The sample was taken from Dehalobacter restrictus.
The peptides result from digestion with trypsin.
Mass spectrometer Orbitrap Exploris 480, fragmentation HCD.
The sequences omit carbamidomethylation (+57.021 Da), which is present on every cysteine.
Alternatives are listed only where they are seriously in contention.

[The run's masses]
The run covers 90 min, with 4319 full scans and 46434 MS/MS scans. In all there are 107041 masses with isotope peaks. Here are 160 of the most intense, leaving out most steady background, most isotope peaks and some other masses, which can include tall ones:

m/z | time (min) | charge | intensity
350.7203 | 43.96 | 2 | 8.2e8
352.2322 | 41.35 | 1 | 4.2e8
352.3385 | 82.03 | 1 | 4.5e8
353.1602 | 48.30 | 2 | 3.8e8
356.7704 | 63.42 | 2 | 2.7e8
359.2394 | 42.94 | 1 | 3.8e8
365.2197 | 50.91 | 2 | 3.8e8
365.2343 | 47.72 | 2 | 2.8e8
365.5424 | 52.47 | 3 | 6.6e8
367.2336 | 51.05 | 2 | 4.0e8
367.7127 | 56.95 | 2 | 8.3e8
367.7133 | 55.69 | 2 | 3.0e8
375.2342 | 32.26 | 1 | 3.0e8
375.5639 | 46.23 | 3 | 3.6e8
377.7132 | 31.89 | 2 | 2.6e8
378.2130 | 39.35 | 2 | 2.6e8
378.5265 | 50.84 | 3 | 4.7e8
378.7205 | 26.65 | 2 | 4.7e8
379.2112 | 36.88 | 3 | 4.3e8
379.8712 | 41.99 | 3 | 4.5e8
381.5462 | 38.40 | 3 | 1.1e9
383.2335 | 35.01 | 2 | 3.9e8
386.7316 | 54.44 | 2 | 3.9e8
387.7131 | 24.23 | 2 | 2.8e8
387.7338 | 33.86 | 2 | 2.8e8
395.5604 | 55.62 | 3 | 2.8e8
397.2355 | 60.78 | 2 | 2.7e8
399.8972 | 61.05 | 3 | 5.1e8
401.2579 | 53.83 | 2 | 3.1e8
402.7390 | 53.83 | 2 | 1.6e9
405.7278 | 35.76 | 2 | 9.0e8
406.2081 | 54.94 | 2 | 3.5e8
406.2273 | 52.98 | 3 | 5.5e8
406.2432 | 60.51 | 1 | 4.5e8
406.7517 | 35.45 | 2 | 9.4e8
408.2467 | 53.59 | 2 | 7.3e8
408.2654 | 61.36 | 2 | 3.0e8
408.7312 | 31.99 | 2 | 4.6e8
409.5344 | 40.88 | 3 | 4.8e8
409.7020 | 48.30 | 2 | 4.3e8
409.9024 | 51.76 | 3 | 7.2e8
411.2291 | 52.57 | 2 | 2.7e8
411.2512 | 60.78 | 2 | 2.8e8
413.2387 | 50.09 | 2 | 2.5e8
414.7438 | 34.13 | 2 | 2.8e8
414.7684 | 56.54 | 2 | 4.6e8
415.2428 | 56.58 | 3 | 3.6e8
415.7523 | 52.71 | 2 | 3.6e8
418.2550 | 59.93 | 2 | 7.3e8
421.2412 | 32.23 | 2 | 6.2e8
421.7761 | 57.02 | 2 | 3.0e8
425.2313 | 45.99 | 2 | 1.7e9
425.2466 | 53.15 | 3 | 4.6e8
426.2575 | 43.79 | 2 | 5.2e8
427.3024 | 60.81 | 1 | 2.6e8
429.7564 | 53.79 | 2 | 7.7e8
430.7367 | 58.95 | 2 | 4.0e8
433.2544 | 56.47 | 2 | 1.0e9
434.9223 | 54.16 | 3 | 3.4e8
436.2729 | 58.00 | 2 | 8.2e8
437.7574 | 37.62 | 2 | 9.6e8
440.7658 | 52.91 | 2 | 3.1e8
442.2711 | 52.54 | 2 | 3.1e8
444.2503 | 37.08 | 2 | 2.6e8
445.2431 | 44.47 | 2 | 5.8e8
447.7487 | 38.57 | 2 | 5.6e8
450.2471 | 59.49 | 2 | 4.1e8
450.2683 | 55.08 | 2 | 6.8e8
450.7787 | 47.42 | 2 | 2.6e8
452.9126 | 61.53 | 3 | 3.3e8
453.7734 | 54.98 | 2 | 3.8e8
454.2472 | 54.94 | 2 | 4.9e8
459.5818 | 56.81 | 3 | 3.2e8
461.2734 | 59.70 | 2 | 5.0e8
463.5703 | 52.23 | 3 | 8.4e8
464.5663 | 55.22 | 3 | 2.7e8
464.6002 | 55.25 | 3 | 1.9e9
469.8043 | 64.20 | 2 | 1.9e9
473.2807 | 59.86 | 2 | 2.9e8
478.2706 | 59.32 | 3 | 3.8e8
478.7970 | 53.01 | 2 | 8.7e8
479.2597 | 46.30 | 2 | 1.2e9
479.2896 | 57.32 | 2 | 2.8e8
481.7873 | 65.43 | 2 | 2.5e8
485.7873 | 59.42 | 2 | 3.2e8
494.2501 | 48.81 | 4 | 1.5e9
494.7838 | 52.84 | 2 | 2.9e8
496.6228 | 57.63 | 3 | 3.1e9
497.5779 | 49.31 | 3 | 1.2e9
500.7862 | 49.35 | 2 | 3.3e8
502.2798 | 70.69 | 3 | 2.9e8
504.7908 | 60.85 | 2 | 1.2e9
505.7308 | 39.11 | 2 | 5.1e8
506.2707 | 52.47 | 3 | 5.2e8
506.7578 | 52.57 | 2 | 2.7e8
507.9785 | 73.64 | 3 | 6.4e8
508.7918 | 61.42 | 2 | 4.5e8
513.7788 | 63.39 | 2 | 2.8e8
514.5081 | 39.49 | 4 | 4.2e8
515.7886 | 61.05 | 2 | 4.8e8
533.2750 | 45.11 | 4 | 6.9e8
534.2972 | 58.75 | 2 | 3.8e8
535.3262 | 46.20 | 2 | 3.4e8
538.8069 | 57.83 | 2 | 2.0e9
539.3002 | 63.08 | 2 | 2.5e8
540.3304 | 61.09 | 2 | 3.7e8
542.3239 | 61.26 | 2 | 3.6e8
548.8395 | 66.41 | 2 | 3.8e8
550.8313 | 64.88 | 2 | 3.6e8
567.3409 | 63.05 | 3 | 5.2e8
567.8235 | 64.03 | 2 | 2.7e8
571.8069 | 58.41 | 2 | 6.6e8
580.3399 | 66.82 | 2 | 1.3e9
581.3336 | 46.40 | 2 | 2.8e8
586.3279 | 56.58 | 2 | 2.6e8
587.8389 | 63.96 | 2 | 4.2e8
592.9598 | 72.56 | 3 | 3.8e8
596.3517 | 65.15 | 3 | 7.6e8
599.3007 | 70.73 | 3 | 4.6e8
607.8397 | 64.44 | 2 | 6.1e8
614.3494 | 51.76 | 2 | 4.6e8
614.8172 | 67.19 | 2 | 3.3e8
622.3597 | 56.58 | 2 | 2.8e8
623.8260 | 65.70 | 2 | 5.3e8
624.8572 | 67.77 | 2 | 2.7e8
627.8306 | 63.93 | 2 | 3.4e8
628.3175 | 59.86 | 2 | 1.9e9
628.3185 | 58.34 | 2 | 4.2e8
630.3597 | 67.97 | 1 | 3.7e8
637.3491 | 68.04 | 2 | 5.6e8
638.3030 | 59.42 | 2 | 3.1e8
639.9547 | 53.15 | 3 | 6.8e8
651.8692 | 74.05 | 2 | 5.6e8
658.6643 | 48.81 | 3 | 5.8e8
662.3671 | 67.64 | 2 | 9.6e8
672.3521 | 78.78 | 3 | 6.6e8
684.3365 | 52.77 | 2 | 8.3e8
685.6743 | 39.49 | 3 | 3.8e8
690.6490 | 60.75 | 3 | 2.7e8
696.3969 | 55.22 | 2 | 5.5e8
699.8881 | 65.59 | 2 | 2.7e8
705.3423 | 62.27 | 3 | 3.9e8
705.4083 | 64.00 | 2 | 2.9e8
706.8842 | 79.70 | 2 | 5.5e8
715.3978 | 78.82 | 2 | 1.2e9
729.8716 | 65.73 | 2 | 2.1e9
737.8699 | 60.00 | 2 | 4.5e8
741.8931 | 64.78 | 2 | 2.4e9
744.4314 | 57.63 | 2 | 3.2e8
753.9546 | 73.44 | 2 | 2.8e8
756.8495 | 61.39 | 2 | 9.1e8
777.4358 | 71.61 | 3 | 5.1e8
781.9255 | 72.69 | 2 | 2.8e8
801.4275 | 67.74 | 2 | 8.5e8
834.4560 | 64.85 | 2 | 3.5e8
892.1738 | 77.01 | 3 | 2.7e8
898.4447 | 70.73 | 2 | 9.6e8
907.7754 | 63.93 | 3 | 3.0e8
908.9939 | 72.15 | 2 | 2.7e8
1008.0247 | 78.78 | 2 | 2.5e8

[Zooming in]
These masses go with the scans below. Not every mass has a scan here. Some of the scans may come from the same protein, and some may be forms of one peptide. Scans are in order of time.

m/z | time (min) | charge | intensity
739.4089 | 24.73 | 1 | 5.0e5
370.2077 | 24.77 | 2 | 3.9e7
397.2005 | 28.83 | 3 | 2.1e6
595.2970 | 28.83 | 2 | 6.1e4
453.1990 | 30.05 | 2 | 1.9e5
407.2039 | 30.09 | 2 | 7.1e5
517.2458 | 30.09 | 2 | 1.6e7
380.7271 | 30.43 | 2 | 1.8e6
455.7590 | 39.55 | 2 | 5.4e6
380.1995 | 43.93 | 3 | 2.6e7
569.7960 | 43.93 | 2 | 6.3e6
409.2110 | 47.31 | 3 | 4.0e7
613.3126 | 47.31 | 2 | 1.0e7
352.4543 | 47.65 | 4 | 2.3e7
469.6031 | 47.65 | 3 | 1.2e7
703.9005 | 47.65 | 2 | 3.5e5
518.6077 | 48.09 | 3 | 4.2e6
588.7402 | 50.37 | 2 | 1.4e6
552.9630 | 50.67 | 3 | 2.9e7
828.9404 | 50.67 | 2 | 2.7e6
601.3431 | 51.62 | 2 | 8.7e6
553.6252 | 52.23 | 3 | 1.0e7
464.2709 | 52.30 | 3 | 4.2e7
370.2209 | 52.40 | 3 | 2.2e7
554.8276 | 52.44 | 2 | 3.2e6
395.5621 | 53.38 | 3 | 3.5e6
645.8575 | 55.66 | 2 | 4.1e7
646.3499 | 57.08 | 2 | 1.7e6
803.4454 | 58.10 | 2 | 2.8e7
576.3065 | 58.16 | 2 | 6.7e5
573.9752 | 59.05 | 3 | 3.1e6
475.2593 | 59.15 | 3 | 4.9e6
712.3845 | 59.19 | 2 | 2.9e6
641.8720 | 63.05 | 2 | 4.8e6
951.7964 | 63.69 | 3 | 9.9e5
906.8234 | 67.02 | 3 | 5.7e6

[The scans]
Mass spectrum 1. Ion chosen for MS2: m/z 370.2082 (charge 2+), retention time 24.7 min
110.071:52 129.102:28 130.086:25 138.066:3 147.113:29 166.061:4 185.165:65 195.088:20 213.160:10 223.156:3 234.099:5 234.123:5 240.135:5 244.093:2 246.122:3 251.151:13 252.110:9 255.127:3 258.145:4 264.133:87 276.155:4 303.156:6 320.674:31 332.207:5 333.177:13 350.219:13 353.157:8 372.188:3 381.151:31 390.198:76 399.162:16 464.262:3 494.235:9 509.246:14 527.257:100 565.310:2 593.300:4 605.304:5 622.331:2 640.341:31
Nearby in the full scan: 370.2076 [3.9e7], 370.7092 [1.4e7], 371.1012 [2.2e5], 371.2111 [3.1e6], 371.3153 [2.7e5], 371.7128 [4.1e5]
Interpreted peaks:
147.113	y1+
276.155	y2+
333.177	y3+
390.198	y4+
527.257	y5+
264.133	y5++
640.341	y6+
320.674	y6++
213.160	b2+
350.219	b3+
464.262	b5+
593.300	b6+
129.102	y1-H2O+
130.086	y1-NH3+
258.145	y2-H2O+
372.188	y4-H2O+
509.246	y5-H2O+
255.127	y5-H2O++
622.331	y6-H2O+
332.207	b3-H2O+
185.165	a2+
565.310	a6+
195.088	int HG
223.156	int LH-CO
244.093	int GGE
251.151	int LH
252.110	int HGG
381.151	int HGGE
110.071	immonium H
Shortlist:
1. VLHGGEK	0.99
Source protein: Acetate kinase (ackA, A0A857DHN5)

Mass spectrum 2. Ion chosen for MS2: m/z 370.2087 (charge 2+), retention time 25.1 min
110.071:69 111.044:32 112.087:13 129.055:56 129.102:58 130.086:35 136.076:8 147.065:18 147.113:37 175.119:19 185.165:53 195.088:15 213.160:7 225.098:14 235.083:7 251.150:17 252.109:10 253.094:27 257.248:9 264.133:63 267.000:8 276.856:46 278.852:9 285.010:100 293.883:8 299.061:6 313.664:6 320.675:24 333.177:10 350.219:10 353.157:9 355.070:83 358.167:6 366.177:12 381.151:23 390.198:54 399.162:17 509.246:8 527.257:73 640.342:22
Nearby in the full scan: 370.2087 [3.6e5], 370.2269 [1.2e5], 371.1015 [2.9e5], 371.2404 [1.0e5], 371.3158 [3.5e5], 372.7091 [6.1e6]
The same precursor as scan 1 and at about the same time. The peaks in common include scan 1's b3+, y1+, y3+, y4+, y5+, y5++, y6+ and y6++.
Interpreted peaks:
147.113	y1+
333.177	y3+
390.198	y4+
527.257	y5+
264.133	y5++
640.342	y6+
320.675	y6++
213.160	b2+
350.219	b3+
129.102	y1-H2O+
130.086	y1-NH3+
509.246	y5-H2O+
185.165	a2+
195.088	int HG
251.150	int LH
252.109	int HGG
381.151	int HGGE
110.071	immonium H
Shortlist:
1. VLHGGEK	0.99
Source protein: Acetate kinase (ackA, A0A857DHN5)

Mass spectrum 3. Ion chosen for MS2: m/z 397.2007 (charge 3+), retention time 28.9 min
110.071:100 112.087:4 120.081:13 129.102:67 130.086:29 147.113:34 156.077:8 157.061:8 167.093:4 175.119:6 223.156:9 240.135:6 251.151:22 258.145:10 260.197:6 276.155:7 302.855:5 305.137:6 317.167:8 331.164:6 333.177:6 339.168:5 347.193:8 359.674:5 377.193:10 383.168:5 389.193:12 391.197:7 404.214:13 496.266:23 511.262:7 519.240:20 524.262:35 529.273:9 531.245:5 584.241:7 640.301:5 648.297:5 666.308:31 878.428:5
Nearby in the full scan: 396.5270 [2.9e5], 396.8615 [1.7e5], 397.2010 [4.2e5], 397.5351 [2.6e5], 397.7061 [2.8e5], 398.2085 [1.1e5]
Interpreted peaks:
147.113	y1+
529.273	y5+
377.193	b3+
524.262	b4+
331.164	b5++
359.674	b6++
129.102	y1-H2O+
130.086	y1-NH3+
511.262	y5-H2O+
496.266	a4+
391.197	parent-H2O+++
383.168	int HGTS
110.071	immonium H
112.087	immonium R-NH3
120.081	immonium F
Shortlist:
1. RYGFHGTSHK	0.99
Source protein: Acetate kinase (ackA, A0A857DHN5)

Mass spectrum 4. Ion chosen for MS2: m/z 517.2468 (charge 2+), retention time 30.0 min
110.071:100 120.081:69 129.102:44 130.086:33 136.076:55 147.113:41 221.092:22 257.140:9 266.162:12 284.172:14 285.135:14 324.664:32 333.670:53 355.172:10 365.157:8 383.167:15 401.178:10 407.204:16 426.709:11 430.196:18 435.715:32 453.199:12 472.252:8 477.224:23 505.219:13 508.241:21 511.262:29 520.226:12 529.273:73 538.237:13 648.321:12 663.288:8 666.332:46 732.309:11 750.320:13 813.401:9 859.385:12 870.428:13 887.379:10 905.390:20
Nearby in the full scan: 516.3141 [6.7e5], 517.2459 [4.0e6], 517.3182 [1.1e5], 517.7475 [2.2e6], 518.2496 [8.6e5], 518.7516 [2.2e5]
Compared with scan 3, this peptide measures about 156.10 Da lighter. Shared peaks include scan 3's y1+ and y5+. Shifted by that mass: scan 3's b3+ to 221.092 (b2+ here).
Interpreted peaks:
147.113	y1+
284.172	y2+
472.252	y4+
529.273	y5+
666.332	y6+
333.670	y6++
813.401	y7+
407.204	y7++
870.428	y8+
435.715	y8++
221.092	b2+
505.219	b4+
663.288	b6+
750.320	b7+
887.379	b8+
129.102	y1-H2O+
130.086	y1-NH3+
266.162	y2-H2O+
511.262	y5-H2O+
648.321	y6-H2O+
324.664	y6-H2O++
426.709	y8-H2O++
732.309	b7-H2O+
477.224	a4+
859.385	a8+
508.241	parent-H2O++
257.140	int FH-CO
285.135	int FH
383.167	int HGTS
110.071	immonium H
120.081	immonium F
136.076	immonium Y
Shortlist:
1. YGFHGTSHK	0.99
Source protein: Acetate kinase (ackA, A0A857DHN5)

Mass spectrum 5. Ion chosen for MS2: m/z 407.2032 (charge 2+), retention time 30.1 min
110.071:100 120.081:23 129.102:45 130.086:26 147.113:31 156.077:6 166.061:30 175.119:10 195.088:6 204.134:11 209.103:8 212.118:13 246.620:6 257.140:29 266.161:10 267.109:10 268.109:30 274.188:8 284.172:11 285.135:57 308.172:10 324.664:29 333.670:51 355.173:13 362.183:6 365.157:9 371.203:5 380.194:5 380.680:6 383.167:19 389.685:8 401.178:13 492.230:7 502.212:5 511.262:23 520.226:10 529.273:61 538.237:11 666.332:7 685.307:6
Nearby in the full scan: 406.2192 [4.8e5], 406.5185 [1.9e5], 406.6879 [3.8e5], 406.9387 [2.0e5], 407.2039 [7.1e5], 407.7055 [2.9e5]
Compared with scan 4, the neutral mass is about 220.09 Da lighter. The two peak together, so the shorter may have broken off the longer in the ion source. Recurring here: scan 4's y1+, y2+, y5+, y6+ and y6++. Moved by the same mass: scan 4's b4+ to 285.135 (b2+ here).
Interpreted peaks:
147.113	y1+
284.172	y2+
371.203	y3+
529.273	y5+
666.332	y6+
333.670	y6++
285.135	b2+
129.102	y1-H2O+
130.086	y1-NH3+
266.161	y2-H2O+
511.262	y5-H2O+
324.664	y6-H2O++
257.140	a2+
195.088	int HG
383.167	int HGTS
110.071	immonium H
120.081	immonium F
Shortlist:
1. FHGTSHK	0.99
Source protein: Acetate kinase (ackA, A0A857DHN5)

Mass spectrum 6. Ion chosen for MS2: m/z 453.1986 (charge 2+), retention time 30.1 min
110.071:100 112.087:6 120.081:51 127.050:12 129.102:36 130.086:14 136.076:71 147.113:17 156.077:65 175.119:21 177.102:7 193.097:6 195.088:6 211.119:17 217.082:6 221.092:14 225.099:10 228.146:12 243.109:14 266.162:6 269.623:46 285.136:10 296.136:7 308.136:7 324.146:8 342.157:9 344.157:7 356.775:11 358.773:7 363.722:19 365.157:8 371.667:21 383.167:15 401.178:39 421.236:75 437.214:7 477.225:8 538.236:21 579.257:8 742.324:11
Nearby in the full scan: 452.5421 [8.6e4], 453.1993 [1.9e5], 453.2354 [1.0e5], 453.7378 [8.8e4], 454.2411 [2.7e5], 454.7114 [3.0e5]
Compared with scan 4, the neutral mass is about 128.10 Da lighter. The peaks in common include that scan's b2+. Moved by the same mass, divided by the ion's charge: scan 4's y2+ to 156.077 (y1+ here), y4+ to 344.157 (y3+ here), y5+ to 401.178 (y4+ here), y6+ to 538.236 (y5+ here), y6++ to 269.623 (y5++ here).
Interpreted peaks:
156.077	y1+
243.109	y2+
344.157	y3+
401.178	y4+
538.236	y5+
269.623	y5++
742.324	y7+
371.667	y7++
221.092	b2+
225.099	y2-H2O+
383.167	y4-H2O+
193.097	a2+
195.088	int HG
285.136	int FH
296.136	int HGT
342.157	int GFH
110.071	immonium H
120.081	immonium F
136.076	immonium Y
Shortlist:
1. YGFHGTSH	0.99
Source protein: Acetate kinase (ackA, A0A857DHN5)

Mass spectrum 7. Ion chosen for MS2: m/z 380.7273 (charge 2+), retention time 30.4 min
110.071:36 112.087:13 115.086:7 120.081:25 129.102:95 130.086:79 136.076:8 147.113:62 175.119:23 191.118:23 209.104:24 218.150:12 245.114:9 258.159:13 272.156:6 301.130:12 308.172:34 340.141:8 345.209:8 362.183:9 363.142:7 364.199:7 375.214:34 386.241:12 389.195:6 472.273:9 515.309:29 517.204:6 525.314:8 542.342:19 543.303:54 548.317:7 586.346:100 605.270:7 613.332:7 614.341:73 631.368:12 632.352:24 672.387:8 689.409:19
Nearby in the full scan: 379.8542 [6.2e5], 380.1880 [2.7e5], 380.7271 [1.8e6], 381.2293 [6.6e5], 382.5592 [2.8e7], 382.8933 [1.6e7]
Interpreted peaks:
147.113	y1+
218.150	y2+
386.241	y4+
542.342	y5+
689.409	y6+
345.209	y6++
375.214	b3+
543.303	b5+
272.156	b5++
614.341	b6+
129.102	y1-H2O+
130.086	y1-NH3+
525.314	y5-NH3+
672.387	y6-NH3+
191.118	a2+
515.309	a5+
586.346	a6+
112.087	immonium R-NH3
120.081	immonium F
Shortlist:
1. AFRPAAK	0.99
Source protein: GNAT family N-acetyltransferase (GQ588_06570, A0A857DG95)

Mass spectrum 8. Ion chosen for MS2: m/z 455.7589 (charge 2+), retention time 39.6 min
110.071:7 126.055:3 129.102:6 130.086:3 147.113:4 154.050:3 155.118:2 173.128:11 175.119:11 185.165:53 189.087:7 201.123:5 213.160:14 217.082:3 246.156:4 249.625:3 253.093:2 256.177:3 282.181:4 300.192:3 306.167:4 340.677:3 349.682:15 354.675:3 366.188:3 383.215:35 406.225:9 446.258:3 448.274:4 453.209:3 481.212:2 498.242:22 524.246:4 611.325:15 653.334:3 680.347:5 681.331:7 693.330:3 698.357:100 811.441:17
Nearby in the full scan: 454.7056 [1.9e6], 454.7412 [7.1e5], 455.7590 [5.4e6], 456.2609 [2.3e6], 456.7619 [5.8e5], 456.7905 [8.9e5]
Interpreted peaks:
175.119	y1+
246.156	y2+
383.215	y3+
498.242	y4+
249.625	y4++
611.325	y5+
306.167	y5++
698.357	y6+
349.682	y6++
811.441	y7+
406.225	y7++
213.160	b2+
300.192	b3+
366.188	y3-NH3+
481.212	y4-NH3+
680.347	y6-H2O+
681.331	y6-NH3+
340.677	y6-H2O++
282.181	b3-H2O+
185.165	a2+
173.128	int LS-CO
201.123	int LS
253.093	int DH
453.209	int SIDH
110.071	immonium H
Shortlist:
1. VLSIDHAR	0.99
Source protein: S1 RNA-binding domain-containing protein (GQ588_12010, A0A857DJ43)

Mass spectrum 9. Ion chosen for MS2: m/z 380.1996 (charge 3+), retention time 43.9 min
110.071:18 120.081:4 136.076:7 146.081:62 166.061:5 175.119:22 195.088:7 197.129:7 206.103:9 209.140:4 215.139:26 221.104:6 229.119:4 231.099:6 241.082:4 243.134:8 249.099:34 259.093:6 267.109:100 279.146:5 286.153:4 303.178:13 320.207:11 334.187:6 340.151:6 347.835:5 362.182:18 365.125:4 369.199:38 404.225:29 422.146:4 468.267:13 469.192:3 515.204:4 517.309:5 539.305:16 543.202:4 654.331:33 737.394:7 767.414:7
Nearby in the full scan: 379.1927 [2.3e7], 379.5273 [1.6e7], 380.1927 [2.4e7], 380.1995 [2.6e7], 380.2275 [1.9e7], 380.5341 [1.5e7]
Interpreted peaks:
175.119	y1+
369.199	y3+
468.267	y4+
539.305	y5+
654.331	y6+
767.414	y7+
243.134	b2+
215.139	a2+
110.071	immonium H
Shortlist:
1. LEEIDAVGHR	0.99
Source protein: Acetate kinase (ackA, A0A857DHN5)

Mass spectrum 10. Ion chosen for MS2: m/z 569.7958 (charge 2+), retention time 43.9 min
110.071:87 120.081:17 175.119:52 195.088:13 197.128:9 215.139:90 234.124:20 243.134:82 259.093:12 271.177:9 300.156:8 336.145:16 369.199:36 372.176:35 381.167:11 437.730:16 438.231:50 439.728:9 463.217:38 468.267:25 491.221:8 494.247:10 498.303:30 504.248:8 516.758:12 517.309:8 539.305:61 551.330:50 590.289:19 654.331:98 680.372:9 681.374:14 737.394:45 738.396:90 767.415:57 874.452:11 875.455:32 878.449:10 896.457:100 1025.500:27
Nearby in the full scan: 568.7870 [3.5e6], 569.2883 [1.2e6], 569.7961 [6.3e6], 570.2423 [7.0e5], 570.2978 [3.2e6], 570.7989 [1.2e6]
Same neutral mass as scan 9, in a different charge state and at about the same time. Recurring here: scan 9's b2+, y1+, y3+, y4+, y5+, y6+ and y7+.
Interpreted peaks:
175.119	y1+
369.199	y3+
468.267	y4+
539.305	y5+
654.331	y6+
767.415	y7+
896.457	y8+
1025.500	y9+
243.134	b2+
372.176	b3+
878.449	y8-H2O+
439.728	y8-H2O++
504.248	y9-H2O++
215.139	a2+
195.088	int GH
259.093	int EE
300.156	int IDA
110.071	immonium H
Shortlist:
1. LEEIDAVGHR	0.99
Source protein: Acetate kinase (ackA, A0A857DHN5)

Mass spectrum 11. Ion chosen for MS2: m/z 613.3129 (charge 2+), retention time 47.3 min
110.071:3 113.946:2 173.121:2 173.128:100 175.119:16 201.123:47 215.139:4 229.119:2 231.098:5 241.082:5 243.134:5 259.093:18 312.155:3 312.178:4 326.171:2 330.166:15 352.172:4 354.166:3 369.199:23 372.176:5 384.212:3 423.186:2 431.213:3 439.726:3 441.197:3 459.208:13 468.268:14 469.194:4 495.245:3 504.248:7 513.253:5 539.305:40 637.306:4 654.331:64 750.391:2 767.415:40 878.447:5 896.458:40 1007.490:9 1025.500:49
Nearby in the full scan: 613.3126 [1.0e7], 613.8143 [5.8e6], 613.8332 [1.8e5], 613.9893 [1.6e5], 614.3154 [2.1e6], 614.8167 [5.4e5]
Against scan 10, this peptide measures about 87.03 Da heavier. Recurring here: that scan's y1+, y3+, y4+, y5+, y6+, y7+, y8+ and y9+. Shifted by that mass: scan 10's b2+ to 330.166 (b3+ here), b3+ to 459.208 (b4+ here).
Interpreted peaks:
175.119	y1+
312.178	y2+
369.199	y3+
468.268	y4+
539.305	y5+
654.331	y6+
767.415	y7+
384.212	y7++
896.458	y8+
1025.500	y9+
513.253	y9++
201.123	b2+
330.166	b3+
459.208	b4+
352.172	y3-NH3+
637.306	y6-NH3+
750.391	y7-NH3+
878.447	y8-H2O+
439.726	y8-H2O++
1007.490	y9-H2O+
504.248	y9-H2O++
312.155	b3-H2O+
441.197	b4-H2O+
173.128	a2+
431.213	a4+
215.139	int LE-CO
229.119	int ID
231.098	int EE-CO
241.082	int EE-H2O
243.134	int LE
259.093	int EE
354.166	int LEE-H2O
372.176	int LEE
110.071	immonium H
Shortlist:
1. SLEEIDAVGHR	0.99
Source protein: Acetate kinase (ackA, A0A857DHN5)

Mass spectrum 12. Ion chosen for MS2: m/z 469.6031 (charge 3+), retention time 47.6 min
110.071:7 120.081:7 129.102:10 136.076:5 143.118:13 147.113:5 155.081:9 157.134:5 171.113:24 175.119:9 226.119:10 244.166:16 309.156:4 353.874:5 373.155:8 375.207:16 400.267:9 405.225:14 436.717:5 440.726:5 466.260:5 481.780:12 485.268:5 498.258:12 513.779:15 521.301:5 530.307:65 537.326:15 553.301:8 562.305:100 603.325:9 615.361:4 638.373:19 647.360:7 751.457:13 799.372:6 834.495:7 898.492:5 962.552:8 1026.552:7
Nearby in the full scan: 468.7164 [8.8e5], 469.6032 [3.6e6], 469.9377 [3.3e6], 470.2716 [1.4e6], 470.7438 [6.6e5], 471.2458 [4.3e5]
Interpreted peaks:
147.113	y1+
244.166	y2+
400.267	y3+
537.326	y4+
638.373	y5+
751.457	y6+
898.492	y7+
485.268	y8++
1026.552	y9+
513.779	y9++
562.305	y10++
375.207	y10+++
647.360	y12++
171.113	b2+
129.102	y1-H2O+
834.495	y7-CH4SO+
962.552	y9-CH4SO+
481.780	y9-CH4SO++
530.307	y10-CH4SO++
553.301	y10-H2O++
615.361	y12-CH4SO++
143.118	a2+
155.081	int PG
226.119	int PGA
373.155	int PGAM[Oxidation]
110.071	immonium H
Shortlist:
1. IGLPGAM[Oxidation]LTHRPK	0.99
Source protein: Acetate kinase (ackA, A0A857DHN5)

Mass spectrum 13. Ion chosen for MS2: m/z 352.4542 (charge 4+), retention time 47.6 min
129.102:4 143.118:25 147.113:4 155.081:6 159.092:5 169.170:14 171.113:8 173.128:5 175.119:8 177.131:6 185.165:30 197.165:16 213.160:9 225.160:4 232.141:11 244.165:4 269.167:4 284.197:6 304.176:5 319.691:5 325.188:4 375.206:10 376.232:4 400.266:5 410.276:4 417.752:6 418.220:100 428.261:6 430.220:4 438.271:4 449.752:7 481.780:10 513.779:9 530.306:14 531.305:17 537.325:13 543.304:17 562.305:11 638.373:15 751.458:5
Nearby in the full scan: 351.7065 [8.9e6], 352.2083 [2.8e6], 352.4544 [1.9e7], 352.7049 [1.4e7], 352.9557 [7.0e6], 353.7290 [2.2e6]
Same neutral mass as scan 12, in a different charge state and at about the same time. Shared peaks include scan 12's y2+, y3+, y4+, y5+, y6+, y9++, y10++ and y10+++.
Interpreted peaks:
147.113	y1+
244.165	y2+
400.266	y3+
537.325	y4+
269.167	y4++
638.373	y5+
319.691	y5++
751.458	y6+
376.232	y6++
449.752	y7++
513.779	y9++
562.305	y10++
375.206	y10+++
171.113	b2+
284.197	b3+
438.271	b5+
129.102	y1-H2O+
417.752	y7-CH4SO++
481.780	y9-CH4SO++
530.306	y10-CH4SO++
143.118	a2+
410.276	a5+
325.188	int GLPG
Shortlist:
1. IGLPGAM[Oxidation]LTHRPK	0.99
Source protein: Acetate kinase (ackA, A0A857DHN5)

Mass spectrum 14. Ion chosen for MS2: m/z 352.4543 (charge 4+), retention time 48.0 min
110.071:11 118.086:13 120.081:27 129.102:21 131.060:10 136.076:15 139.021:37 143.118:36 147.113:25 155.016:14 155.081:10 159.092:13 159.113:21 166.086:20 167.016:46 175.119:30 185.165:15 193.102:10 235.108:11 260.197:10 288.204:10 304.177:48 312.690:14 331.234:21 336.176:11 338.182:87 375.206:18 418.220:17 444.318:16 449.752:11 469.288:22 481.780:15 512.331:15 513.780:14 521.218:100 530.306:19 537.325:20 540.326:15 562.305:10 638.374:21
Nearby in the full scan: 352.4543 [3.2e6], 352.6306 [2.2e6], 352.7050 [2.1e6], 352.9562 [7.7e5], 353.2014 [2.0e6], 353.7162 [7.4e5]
The same precursor as scan 13 and at about the same time. Recurring here: that scan's y1+, y4+, y5+, y7++, y9++, y10++ and y10+++.
Interpreted peaks:
147.113	y1+
537.325	y4+
638.374	y5+
449.752	y7++
513.780	y9++
562.305	y10++
375.206	y10+++
129.102	y1-H2O+
481.780	y9-CH4SO++
530.306	y10-CH4SO++
143.118	a2+
110.071	immonium H
Shortlist:
1. IGLPGAM[Oxidation]LTHRPK	0.99
Source protein: Acetate kinase (ackA, A0A857DHN5)

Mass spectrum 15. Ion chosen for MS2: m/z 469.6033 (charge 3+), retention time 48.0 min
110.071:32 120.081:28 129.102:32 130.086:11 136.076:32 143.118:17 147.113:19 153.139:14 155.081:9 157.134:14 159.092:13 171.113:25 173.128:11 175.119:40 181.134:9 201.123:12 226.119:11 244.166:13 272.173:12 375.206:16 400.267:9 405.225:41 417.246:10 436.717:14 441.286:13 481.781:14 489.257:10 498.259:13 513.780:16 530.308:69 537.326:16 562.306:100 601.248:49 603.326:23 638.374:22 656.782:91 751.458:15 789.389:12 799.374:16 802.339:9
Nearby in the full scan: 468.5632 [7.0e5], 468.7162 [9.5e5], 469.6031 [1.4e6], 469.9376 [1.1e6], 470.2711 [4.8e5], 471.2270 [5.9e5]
The same neutral mass as scan 14, at another charge and at about the same time. Shared peaks include scan 14's y1+, y4+, y5+, y9++, y10++ and y10+++.
Interpreted peaks:
147.113	y1+
244.166	y2+
400.267	y3+
537.326	y4+
638.374	y5+
751.458	y6+
513.780	y9++
562.306	y10++
375.206	y10+++
171.113	b2+
129.102	y1-H2O+
130.086	y1-NH3+
481.781	y9-CH4SO++
530.308	y10-CH4SO++
143.118	a2+
226.119	int PGA
110.071	immonium H
Shortlist:
1. IGLPGAM[Oxidation]LTHRPK	0.99
Source protein: Acetate kinase (ackA, A0A857DHN5)

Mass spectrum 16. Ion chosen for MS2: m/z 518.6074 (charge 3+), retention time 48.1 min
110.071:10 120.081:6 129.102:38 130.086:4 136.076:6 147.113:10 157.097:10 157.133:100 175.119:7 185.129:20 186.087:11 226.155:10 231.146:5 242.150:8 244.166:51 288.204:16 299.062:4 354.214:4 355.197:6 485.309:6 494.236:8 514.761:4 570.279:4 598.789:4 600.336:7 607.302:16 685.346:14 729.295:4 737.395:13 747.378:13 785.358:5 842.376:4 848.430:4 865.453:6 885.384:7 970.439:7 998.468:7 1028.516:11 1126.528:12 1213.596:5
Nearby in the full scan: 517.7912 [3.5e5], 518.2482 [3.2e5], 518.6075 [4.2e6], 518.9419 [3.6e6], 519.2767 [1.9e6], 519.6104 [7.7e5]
Interpreted peaks:
147.113	y1+
244.166	y2+
485.309	y4+
600.336	y5+
737.395	y6+
865.453	y7+
1028.516	y8+
514.761	y8++
1213.596	y10+
607.302	y10++
685.346	y12++
185.129	b2+
242.150	b3+
129.102	y1-H2O+
130.086	y1-NH3+
226.155	y2-H2O+
354.214	y3-H2O+
355.197	y3-NH3+
848.430	y7-NH3+
570.279	y9-NH3++
598.789	y10-NH3++
157.133	a2+
157.097	int GV
186.087	int GQ
494.236	int QHDI
110.071	immonium H
136.076	immonium Y
Shortlist:
1. AIGVGQYQHDIQPK	0.99
Source protein: S1 RNA-binding domain-containing protein (GQ588_12010, A0A857DJ43)

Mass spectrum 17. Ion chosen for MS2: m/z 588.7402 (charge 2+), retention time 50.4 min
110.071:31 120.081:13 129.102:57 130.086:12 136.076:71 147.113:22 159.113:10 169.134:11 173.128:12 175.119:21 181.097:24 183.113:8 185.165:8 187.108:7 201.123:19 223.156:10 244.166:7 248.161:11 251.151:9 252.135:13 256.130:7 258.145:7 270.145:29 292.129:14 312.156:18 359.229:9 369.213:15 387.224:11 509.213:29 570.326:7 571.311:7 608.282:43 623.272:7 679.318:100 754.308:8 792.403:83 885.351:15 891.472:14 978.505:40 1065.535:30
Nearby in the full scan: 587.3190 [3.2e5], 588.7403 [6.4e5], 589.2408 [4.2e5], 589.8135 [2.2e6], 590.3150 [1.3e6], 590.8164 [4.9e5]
Interpreted peaks:
147.113	y1+
248.161	y2+
623.272	y5+
754.308	y6+
885.351	y7+
292.129	b2+
129.102	y1-H2O+
130.086	y1-NH3+
136.076	immonium Y
Shortlist:
1. YQMMDMETK	0.99
Source protein: Acetate kinase (ackA, A0A857DHN5)

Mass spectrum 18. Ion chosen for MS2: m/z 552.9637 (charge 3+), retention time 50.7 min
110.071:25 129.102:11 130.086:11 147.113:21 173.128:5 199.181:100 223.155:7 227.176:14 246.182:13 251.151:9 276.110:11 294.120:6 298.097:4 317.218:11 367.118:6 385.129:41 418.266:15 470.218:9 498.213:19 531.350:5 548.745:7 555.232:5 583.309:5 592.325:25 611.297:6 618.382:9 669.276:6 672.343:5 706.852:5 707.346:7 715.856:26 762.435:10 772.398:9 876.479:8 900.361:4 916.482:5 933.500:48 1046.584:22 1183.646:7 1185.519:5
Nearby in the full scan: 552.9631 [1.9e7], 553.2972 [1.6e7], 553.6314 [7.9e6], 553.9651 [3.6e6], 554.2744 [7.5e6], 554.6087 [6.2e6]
Interpreted peaks:
147.113	y1+
246.182	y2+
317.218	y3+
418.266	y4+
531.350	y5+
618.382	y6+
762.435	y8+
876.479	y9+
933.500	y10+
1046.584	y11+
1183.646	y12+
592.325	y12++
672.343	y13++
715.856	y14++
772.398	y15++
227.176	b2+
611.297	b5+
129.102	y1-H2O+
130.086	y1-NH3+
916.482	y10-NH3+
706.852	y14-H2O++
707.346	y14-NH3++
199.181	a2+
223.155	int HL-CO
251.151	int HL
298.097	int CH
367.118	int SCH-H2O
385.129	int SCH
498.213	int ISCH
110.071	immonium H
Shortlist:
1. LISCHLGNGSSLTAVK	0.99
Source protein: Acetate kinase (ackA, A0A857DHN5)

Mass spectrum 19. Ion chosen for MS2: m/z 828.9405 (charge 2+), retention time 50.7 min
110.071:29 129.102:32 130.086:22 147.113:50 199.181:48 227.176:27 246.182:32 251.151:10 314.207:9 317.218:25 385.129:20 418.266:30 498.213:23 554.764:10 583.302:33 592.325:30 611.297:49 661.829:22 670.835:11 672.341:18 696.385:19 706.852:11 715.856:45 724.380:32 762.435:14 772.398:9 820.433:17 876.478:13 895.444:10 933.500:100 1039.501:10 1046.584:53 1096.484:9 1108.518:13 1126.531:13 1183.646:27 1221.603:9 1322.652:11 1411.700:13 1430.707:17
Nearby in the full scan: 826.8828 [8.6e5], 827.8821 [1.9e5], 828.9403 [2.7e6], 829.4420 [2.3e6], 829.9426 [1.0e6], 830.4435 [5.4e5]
The same neutral mass as scan 18, in a different charge state and at about the same time. The peaks in common include scan 18's y9+, y10+, y11+, y12+, y12++, y13++, y14++ and y15++.
Interpreted peaks:
147.113	y1+
246.182	y2+
317.218	y3+
418.266	y4+
762.435	y8+
876.478	y9+
933.500	y10+
1046.584	y11+
1183.646	y12+
592.325	y12++
672.341	y13++
1430.707	y14+
715.856	y14++
772.398	y15++
227.176	b2+
314.207	b3+
611.297	b5+
724.380	b6+
895.444	b8+
1039.501	b10+
1126.531	b11+
670.835	b13++
1411.700	b14+
129.102	y1-H2O+
130.086	y1-NH3+
706.852	y14-H2O++
1108.518	b11-H2O+
554.764	b11-H2O++
1221.603	b12-H2O+
1322.652	b13-H2O+
661.829	b13-H2O++
199.181	a2+
583.302	a5+
696.385	a6+
820.433	parent-NH3++
251.151	int HL
385.129	int SCH
498.213	int ISCH
110.071	immonium H
Shortlist:
1. LISCHLGNGSSLTAVK	0.99
Source protein: Acetate kinase (ackA, A0A857DHN5)

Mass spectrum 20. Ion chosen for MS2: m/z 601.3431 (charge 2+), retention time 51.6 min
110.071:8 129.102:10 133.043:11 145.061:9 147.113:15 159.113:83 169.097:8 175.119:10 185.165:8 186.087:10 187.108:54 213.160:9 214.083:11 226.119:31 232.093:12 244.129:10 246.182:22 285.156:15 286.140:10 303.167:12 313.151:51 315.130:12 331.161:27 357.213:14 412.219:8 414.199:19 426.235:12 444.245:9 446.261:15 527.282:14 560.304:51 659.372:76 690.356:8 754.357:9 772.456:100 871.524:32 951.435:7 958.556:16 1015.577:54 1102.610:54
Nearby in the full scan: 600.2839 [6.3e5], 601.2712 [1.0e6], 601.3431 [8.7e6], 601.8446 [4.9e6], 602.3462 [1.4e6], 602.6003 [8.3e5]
Interpreted peaks:
147.113	y1+
246.182	y2+
446.261	y4+
560.304	y5+
659.372	y6+
772.456	y7+
871.524	y8+
958.556	y9+
1015.577	y10+
1102.610	y11+
187.108	b2+
244.129	b3+
331.161	b4+
129.102	y1-H2O+
357.213	y3-H2O+
169.097	b2-H2O+
226.119	b3-H2O+
313.151	b4-H2O+
412.219	b5-H2O+
159.113	a2+
303.167	a4+
145.061	int SG
185.165	int VL-CO
186.087	int NA
213.160	int VL
214.083	int SGS-H2O
232.093	int SGS
285.156	int VNA
315.130	int NAE
414.199	int VNAE
Shortlist:
1. VSGSVLVNAEVK	0.99
Source protein: Acetate kinase (ackA, A0A857DHN5)

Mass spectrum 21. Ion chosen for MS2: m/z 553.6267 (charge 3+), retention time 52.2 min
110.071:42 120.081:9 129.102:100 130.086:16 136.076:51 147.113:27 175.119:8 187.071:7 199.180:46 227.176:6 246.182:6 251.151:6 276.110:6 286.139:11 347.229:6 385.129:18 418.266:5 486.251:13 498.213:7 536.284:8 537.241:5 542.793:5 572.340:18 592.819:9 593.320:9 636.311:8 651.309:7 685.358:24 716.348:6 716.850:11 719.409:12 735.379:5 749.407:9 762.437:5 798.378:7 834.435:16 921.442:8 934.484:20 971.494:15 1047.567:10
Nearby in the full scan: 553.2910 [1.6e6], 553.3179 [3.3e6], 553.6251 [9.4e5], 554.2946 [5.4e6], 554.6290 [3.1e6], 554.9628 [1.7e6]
Interpreted peaks:
147.113	y1+
246.182	y2+
418.266	y4+
762.437	y8+
934.484	y10+
1047.567	y11+
592.819	y12++
716.348	y14++
227.176	b2+
129.102	y1-H2O+
130.086	y1-NH3+
199.180	a2+
286.139	int LGN[Deamidated]
385.129	int SCH
498.213	int ISCH
110.071	immonium H
593.320	y12++ isotope
716.850	y14++ isotope
Shortlist:
1. LISCHLGN[Deamidated]GSSLTAVK via the M+1 peak	0.80
Source protein: Acetate kinase (ackA, A0A857DHN5), if the peptide is right

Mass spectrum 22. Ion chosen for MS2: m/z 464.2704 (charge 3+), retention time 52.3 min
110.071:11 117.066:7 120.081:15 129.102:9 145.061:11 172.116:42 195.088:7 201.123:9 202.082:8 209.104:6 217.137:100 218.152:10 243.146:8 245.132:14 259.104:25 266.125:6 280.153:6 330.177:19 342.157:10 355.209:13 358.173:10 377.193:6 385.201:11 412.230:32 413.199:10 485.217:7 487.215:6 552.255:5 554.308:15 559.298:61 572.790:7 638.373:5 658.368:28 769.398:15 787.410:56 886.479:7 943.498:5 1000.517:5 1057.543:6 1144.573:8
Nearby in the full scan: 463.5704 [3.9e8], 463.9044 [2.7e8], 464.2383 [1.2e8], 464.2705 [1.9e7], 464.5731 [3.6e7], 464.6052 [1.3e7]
Interpreted peaks:
638.373	y5+
554.308	y10++
129.102	y1-H2O+
110.071	immonium H
Shortlist:
1. IGLPGAMLTHRPK	0.60
Source protein: Acetate kinase (ackA, A0A857DHN5), if the peptide is right
Probably mixed in: MLSGGGVEVFGHAK, charge 3, m/z 463.57; its peaks: b2+ 245.132, y3+ 355.209, y4+ 412.230, y5+ 559.298, y6+ 658.368, y7+ 787.410, y8+ 886.479, y9+ 943.498, y10+ 1000.517, y11+ 1057.543, y12+ 1144.573

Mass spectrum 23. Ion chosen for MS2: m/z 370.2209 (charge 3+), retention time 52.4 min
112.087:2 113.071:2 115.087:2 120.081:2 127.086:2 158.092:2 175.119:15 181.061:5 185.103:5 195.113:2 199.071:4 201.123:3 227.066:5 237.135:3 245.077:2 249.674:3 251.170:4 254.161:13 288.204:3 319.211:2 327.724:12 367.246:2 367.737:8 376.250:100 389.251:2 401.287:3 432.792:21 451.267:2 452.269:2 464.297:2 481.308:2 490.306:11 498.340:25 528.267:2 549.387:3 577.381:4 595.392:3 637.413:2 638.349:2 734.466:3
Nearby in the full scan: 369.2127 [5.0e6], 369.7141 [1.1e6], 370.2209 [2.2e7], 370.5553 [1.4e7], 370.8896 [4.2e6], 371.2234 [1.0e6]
Interpreted peaks:
175.119	y1+
288.204	y2+
401.287	y3+
498.340	y4+
249.674	y4++
327.724	y5++
376.250	y6++
251.170	y6+++
432.792	y7++
490.306	y8++
245.077	b2+
158.092	y1-NH3+
481.308	y4-NH3+
637.413	y5-NH3+
319.211	y5-NH3++
734.466	y6-NH3+
367.737	y6-NH3++
227.066	b2-H2O+
254.161	int PR
367.246	int LPR
464.297	int LPRP
577.381	int PRPLL
112.087	immonium R-NH3
Shortlist:
1. EDLPRPLLR	0.99
Source protein: S1 RNA-binding domain-containing protein (GQ588_12010, A0A857DJ43)

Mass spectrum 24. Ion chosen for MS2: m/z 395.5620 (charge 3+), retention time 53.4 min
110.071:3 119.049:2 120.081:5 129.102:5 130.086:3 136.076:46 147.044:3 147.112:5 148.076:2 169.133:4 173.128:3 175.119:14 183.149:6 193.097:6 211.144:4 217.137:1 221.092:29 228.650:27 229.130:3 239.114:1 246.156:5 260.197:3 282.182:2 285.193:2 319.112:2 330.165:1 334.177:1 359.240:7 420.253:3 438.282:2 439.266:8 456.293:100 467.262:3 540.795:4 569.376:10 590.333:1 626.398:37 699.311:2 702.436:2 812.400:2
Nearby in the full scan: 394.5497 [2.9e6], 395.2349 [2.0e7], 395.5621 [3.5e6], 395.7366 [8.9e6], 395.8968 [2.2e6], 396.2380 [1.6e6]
Interpreted peaks:
147.112	y1+
260.197	y2+
702.436	y6+
420.253	y7++
699.311	b6+
812.400	b7+
129.102	y1-H2O+
130.086	y1-NH3+
217.137	a2+
110.071	immonium H
Shortlist:
1. LMTHTDLLIK	0.90
Source protein: GNAT family N-acetyltransferase (GQ588_06570, A0A857DG95)
Probably mixed in: YGLPIAR, charge 2, m/z 395.23; its peaks: y1+ 175.119, b2+ 221.092, y2+ 246.156, b3+ 334.177, y3+ 359.240, y4+ 456.293, y5+ 569.376, y6+ 626.398

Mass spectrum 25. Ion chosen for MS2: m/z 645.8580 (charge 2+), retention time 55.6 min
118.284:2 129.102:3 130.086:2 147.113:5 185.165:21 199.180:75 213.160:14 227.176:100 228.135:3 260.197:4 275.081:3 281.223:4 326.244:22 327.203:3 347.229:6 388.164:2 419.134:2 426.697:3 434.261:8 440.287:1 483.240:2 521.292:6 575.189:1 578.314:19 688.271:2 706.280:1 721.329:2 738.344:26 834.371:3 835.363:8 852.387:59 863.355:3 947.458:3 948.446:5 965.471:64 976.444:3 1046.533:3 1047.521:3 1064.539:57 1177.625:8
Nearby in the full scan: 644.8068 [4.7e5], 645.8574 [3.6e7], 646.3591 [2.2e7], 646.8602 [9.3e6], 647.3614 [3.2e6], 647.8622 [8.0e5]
Interpreted peaks:
147.113	y1+
260.197	y2+
347.229	y3+
434.261	y4+
521.292	y5+
578.314	y6+
738.344	y7+
852.387	y8+
426.697	y8++
965.471	y9+
483.240	y9++
1064.539	y10+
1177.625	y11+
227.176	b2+
326.244	b3+
129.102	y1-H2O+
130.086	y1-NH3+
834.371	y8-H2O+
835.363	y8-NH3+
947.458	y9-H2O+
948.446	y9-NH3+
1046.533	y10-H2O+
1047.521	y10-NH3+
199.180	a2+
185.165	int LV-CO
213.160	int LV
228.135	int LN
275.081	int NC
327.203	int VLN
388.164	int LNC
419.134	int NCGS
440.287	int LVLN
Shortlist:
1. ILVLNCGSSSLK	0.50
2. ILVINCGSSSLK	0.50
These differ only by I and L, which have the same mass.
Source protein: Acetate kinase (ackA, A0A857DHN5)

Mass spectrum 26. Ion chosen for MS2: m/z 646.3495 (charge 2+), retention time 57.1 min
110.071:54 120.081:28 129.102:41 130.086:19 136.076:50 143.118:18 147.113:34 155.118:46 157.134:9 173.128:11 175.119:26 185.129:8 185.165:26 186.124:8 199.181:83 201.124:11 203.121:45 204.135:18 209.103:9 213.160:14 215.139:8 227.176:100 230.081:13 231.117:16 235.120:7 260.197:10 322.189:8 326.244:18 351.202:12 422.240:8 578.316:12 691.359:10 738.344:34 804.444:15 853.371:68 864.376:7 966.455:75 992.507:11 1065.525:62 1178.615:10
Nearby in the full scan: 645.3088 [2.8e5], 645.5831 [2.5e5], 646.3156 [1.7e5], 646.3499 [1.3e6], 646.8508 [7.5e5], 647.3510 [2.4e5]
Interpreted peaks:
147.113	y1+
260.197	y2+
578.316	y6+
738.344	y7+
853.371	y8+
966.455	y9+
1065.525	y10+
1178.615	y11+
227.176	b2+
326.244	b3+
129.102	y1-H2O+
130.086	y1-NH3+
199.181	a2+
173.128	int SL-CO
185.165	int LV-CO
201.124	int SL
213.160	int LV
Shortlist:
1. ILVLN[Deamidated]CGSSSLK	0.50
2. ILVIN[Deamidated]CGSSSLK	0.50
These differ only by I and L, which have the same mass.
Source protein: Acetate kinase (ackA, A0A857DHN5)

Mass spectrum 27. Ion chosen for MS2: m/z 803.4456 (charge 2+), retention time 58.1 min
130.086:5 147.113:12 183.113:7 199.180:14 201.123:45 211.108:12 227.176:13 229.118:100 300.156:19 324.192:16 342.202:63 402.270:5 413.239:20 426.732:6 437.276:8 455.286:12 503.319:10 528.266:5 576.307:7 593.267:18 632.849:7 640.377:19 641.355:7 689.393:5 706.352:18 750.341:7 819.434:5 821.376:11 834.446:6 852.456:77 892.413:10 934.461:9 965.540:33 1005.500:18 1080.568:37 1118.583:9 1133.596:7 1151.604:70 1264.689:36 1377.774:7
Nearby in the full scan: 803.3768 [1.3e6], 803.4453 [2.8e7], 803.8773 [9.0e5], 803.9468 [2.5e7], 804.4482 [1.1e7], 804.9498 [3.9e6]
Interpreted peaks: none made
Shortlist: no peptide assigned

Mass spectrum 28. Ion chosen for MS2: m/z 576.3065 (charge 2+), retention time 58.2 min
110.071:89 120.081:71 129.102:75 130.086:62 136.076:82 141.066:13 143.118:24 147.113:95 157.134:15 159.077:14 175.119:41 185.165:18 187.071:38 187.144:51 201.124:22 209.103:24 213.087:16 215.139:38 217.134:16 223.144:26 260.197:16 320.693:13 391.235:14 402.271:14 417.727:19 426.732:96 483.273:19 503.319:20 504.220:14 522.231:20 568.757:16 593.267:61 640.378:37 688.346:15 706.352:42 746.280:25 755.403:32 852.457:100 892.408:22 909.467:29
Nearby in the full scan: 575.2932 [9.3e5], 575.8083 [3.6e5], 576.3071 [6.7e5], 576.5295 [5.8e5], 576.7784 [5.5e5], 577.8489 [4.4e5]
Interpreted peaks:
147.113	y1+
260.197	y2+
402.271	y4+
503.319	y5+
640.378	y6+
320.693	y6++
755.403	y7+
852.457	y8+
426.732	y8++
483.273	y9++
187.071	b2+
892.408	b9+
129.102	y1-H2O+
130.086	y1-NH3+
417.727	y8-H2O++
159.077	a2+
213.087	int PD
522.231	int PDHTA
593.267	int PDHTAA
110.071	immonium H
Shortlist:
1. ADLPDHTAAIK	0.99
Source protein: Acetate kinase (ackA, A0A857DHN5)

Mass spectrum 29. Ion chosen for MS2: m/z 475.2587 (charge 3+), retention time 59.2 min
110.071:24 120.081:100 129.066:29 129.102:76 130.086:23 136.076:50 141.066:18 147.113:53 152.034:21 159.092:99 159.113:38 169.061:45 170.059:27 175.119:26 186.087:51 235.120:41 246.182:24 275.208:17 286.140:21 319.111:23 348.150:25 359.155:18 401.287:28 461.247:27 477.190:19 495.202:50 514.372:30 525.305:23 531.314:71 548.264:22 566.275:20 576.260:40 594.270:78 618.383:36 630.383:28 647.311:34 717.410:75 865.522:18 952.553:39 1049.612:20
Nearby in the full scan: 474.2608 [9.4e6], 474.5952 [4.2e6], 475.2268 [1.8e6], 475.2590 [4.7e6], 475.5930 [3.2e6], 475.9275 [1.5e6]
Interpreted peaks:
147.113	y1+
246.182	y2+
531.314	y5+
630.383	y6+
717.410	y7+
235.120	b2+
495.202	b4+
594.270	b5+
129.102	y1-H2O+
130.086	y1-NH3+
348.150	b3-H2O+
477.190	b4-H2O+
576.260	b5-H2O+
566.275	a5+
286.140	int GDI
359.155	int SVGD
110.071	immonium H
Shortlist:
1. HPMEVISVGDIVK	0.50
2. HPMEVLSVGDIVK	0.50
These differ only by I and L, which have the same mass.
Source protein: S1 RNA-binding domain-containing protein (GQ588_12010, A0A857DJ43)

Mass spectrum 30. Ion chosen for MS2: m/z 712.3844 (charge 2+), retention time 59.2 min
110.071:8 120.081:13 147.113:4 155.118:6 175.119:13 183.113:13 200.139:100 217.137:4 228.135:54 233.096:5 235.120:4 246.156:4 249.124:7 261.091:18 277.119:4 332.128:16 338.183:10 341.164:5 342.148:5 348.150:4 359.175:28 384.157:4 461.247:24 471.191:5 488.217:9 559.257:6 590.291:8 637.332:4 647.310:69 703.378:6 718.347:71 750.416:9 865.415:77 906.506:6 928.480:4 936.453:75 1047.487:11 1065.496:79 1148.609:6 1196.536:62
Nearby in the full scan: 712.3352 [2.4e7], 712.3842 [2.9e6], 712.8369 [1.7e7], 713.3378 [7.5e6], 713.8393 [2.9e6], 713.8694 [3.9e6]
Interpreted peaks:
147.113	y1+
235.120	b2+
1065.496	b10+
348.150	b3-H2O+
1047.487	b10-H2O+
703.378	parent-H2O++
110.071	immonium H
Shortlist:
1. HPMEVISVGDIVK	0.45
2. HPMEVLSVGDIVK	0.45
These differ only by I and L, which have the same mass.
Source protein: S1 RNA-binding domain-containing protein (GQ588_12010, A0A857DJ43)
Probably mixed in: NLMEAFAGESQAR, charge 2, m/z 712.34; its peaks: y1+ 175.119, b2+ 228.135, y2+ 246.156, b3+ 359.175, y4+ 461.247, b4+ 488.217, b5+ 559.257, y5+ 590.291, y6+ 647.310, y7+ 718.347, y8+ 865.415, y9+ 936.453, y11+ 1196.536

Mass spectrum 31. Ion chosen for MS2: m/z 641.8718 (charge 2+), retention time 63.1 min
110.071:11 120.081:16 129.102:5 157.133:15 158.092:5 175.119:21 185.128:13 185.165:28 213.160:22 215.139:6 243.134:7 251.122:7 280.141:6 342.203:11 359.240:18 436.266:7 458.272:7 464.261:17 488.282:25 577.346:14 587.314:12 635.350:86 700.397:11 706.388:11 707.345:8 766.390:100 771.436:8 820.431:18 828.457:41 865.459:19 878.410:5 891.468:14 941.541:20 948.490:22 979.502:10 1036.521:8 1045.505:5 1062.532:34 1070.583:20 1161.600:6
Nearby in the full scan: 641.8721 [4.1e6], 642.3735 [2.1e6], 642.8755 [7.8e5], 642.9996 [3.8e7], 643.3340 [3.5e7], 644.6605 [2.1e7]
Interpreted peaks:
175.119	y1+
458.272	y4+
587.314	y5+
700.397	y6+
771.436	y7+
828.457	y8+
941.541	y9+
1070.583	y10+
213.160	b2+
342.203	b3+
158.092	y1-NH3+
185.165	a2+
Shortlist:
1. VLELGAIEVSPR	0.99
Source protein: GNAT family N-acetyltransferase (GQ588_06570, A0A857DG95)

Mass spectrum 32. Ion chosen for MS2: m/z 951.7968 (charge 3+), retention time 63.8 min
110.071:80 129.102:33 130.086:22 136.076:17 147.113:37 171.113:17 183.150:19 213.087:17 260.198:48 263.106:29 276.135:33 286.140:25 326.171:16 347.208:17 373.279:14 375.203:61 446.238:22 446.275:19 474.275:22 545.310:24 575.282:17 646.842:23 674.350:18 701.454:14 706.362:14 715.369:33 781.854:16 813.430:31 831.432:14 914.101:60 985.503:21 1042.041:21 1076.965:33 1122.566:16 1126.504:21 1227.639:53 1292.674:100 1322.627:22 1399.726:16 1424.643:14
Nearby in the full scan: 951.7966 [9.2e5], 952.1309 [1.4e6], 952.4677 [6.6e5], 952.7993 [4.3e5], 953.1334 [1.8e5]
Interpreted peaks:
147.113	y1+
260.198	y2+
373.279	y3+
701.454	y7+
1292.674	y12+
646.842	y12++
715.369	y13++
813.430	y15++
985.503	y18++
1042.041	y19++
914.101	y25+++
326.171	b3+
1424.643	b13+
1076.965	b19++
1126.504	b20++
129.102	y1-H2O+
130.086	y1-NH3+
706.362	y13-H2O++
183.150	a2+
171.113	int VA
213.087	int PD
286.140	int DVA
110.071	immonium H
136.076	immonium Y
Shortlist:
1. LPDGNNCLENTPVHPESYDVASAILK	0.90
Source protein: S1 RNA-binding domain-containing protein (GQ588_12010, A0A857DJ43)

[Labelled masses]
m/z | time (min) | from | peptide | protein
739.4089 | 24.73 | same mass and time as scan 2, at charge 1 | VLHGGEK | ackA
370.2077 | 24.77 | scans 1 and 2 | VLHGGEK | ackA
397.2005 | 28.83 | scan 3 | RYGFHGTSHK | ackA
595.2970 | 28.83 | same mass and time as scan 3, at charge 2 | RYGFHGTSHK | ackA
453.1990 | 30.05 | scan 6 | YGFHGTSH | ackA
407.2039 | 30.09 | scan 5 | FHGTSHK | ackA
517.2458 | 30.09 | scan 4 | YGFHGTSHK | ackA
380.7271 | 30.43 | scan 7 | AFRPAAK | GNAT family N-acetyltransferase (A0A857DG95)
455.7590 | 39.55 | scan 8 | VLSIDHAR | S1 RNA-binding domain-containing protein (A0A857DJ43)
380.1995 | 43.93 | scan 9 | LEEIDAVGHR | ackA
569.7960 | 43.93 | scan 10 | LEEIDAVGHR | ackA
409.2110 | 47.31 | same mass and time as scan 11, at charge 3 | SLEEIDAVGHR | ackA
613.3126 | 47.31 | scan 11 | SLEEIDAVGHR | ackA
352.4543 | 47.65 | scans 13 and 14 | IGLPGAM[Oxidation]LTHRPK | ackA
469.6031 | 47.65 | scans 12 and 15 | IGLPGAM[Oxidation]LTHRPK | ackA
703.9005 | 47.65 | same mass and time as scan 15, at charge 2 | IGLPGAM[Oxidation]LTHRPK | ackA
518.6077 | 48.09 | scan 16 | AIGVGQYQHDIQPK | S1 RNA-binding domain-containing protein (A0A857DJ43)
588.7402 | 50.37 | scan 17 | YQMMDMETK | ackA
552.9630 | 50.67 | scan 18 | LISCHLGNGSSLTAVK | ackA
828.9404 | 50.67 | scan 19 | LISCHLGNGSSLTAVK | ackA
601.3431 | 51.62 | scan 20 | VSGSVLVNAEVK | ackA
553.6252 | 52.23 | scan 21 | LISCHLGN[Deamidated]GSSLTAVK via the M+1 peak (uncertain) | ackA, if the peptide is right
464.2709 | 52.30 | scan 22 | IGLPGAMLTHRPK (uncertain) | ackA, if the peptide is right
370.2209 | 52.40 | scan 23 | EDLPRPLLR | S1 RNA-binding domain-containing protein (A0A857DJ43)
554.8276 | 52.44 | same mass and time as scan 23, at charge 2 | EDLPRPLLR | S1 RNA-binding domain-containing protein (A0A857DJ43)
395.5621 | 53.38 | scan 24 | LMTHTDLLIK | GNAT family N-acetyltransferase (A0A857DG95)
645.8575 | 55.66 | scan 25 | ILVLNCGSSSLK (I or L uncertain) | ackA
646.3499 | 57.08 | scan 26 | ILVLN[Deamidated]CGSSSLK (I or L uncertain) | ackA
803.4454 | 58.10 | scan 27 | unlabelled | -
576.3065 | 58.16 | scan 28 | ADLPDHTAAIK | ackA
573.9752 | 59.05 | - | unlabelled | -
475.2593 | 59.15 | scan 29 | HPMEVISVGDIVK (I or L uncertain) | S1 RNA-binding domain-containing protein (A0A857DJ43)
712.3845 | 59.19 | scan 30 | HPMEVISVGDIVK (I or L uncertain) | S1 RNA-binding domain-containing protein (A0A857DJ43)
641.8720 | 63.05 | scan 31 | VLELGAIEVSPR | GNAT family N-acetyltransferase (A0A857DG95)
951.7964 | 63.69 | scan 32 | LPDGNNCLENTPVHPESYDVASAILK | S1 RNA-binding domain-containing protein (A0A857DJ43)
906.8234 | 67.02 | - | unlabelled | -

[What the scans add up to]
- Scans 1, 2, 3, 4, 5, 6, 9, 10, 11, 12, 13, 14, 15, 17, 18, 19, 20, 25, 26 and 28: 13 peptides of Acetate kinase (ackA, A0A857DHN5). These scans cover residues 3-23, 34-46, 55-65, 81-110, 176-185 and 204-219 of its 400 residues. Scans 21 and 22 may belong here too.
- Scans 7, 24 and 31: 3 peptides of GNAT family N-acetyltransferase (GQ588_06570, A0A857DG95). These scans cover residues 42-48, 95-106 and 159-168 of its 208 residues.
- Scans 8, 16, 23, 29, 30 and 32: 5 peptides of S1 RNA-binding domain-containing protein (GQ588_12010, A0A857DJ43). These scans cover residues 449-462, 541-566, 621-629, 680-692 and 695-702 of its 712 residues.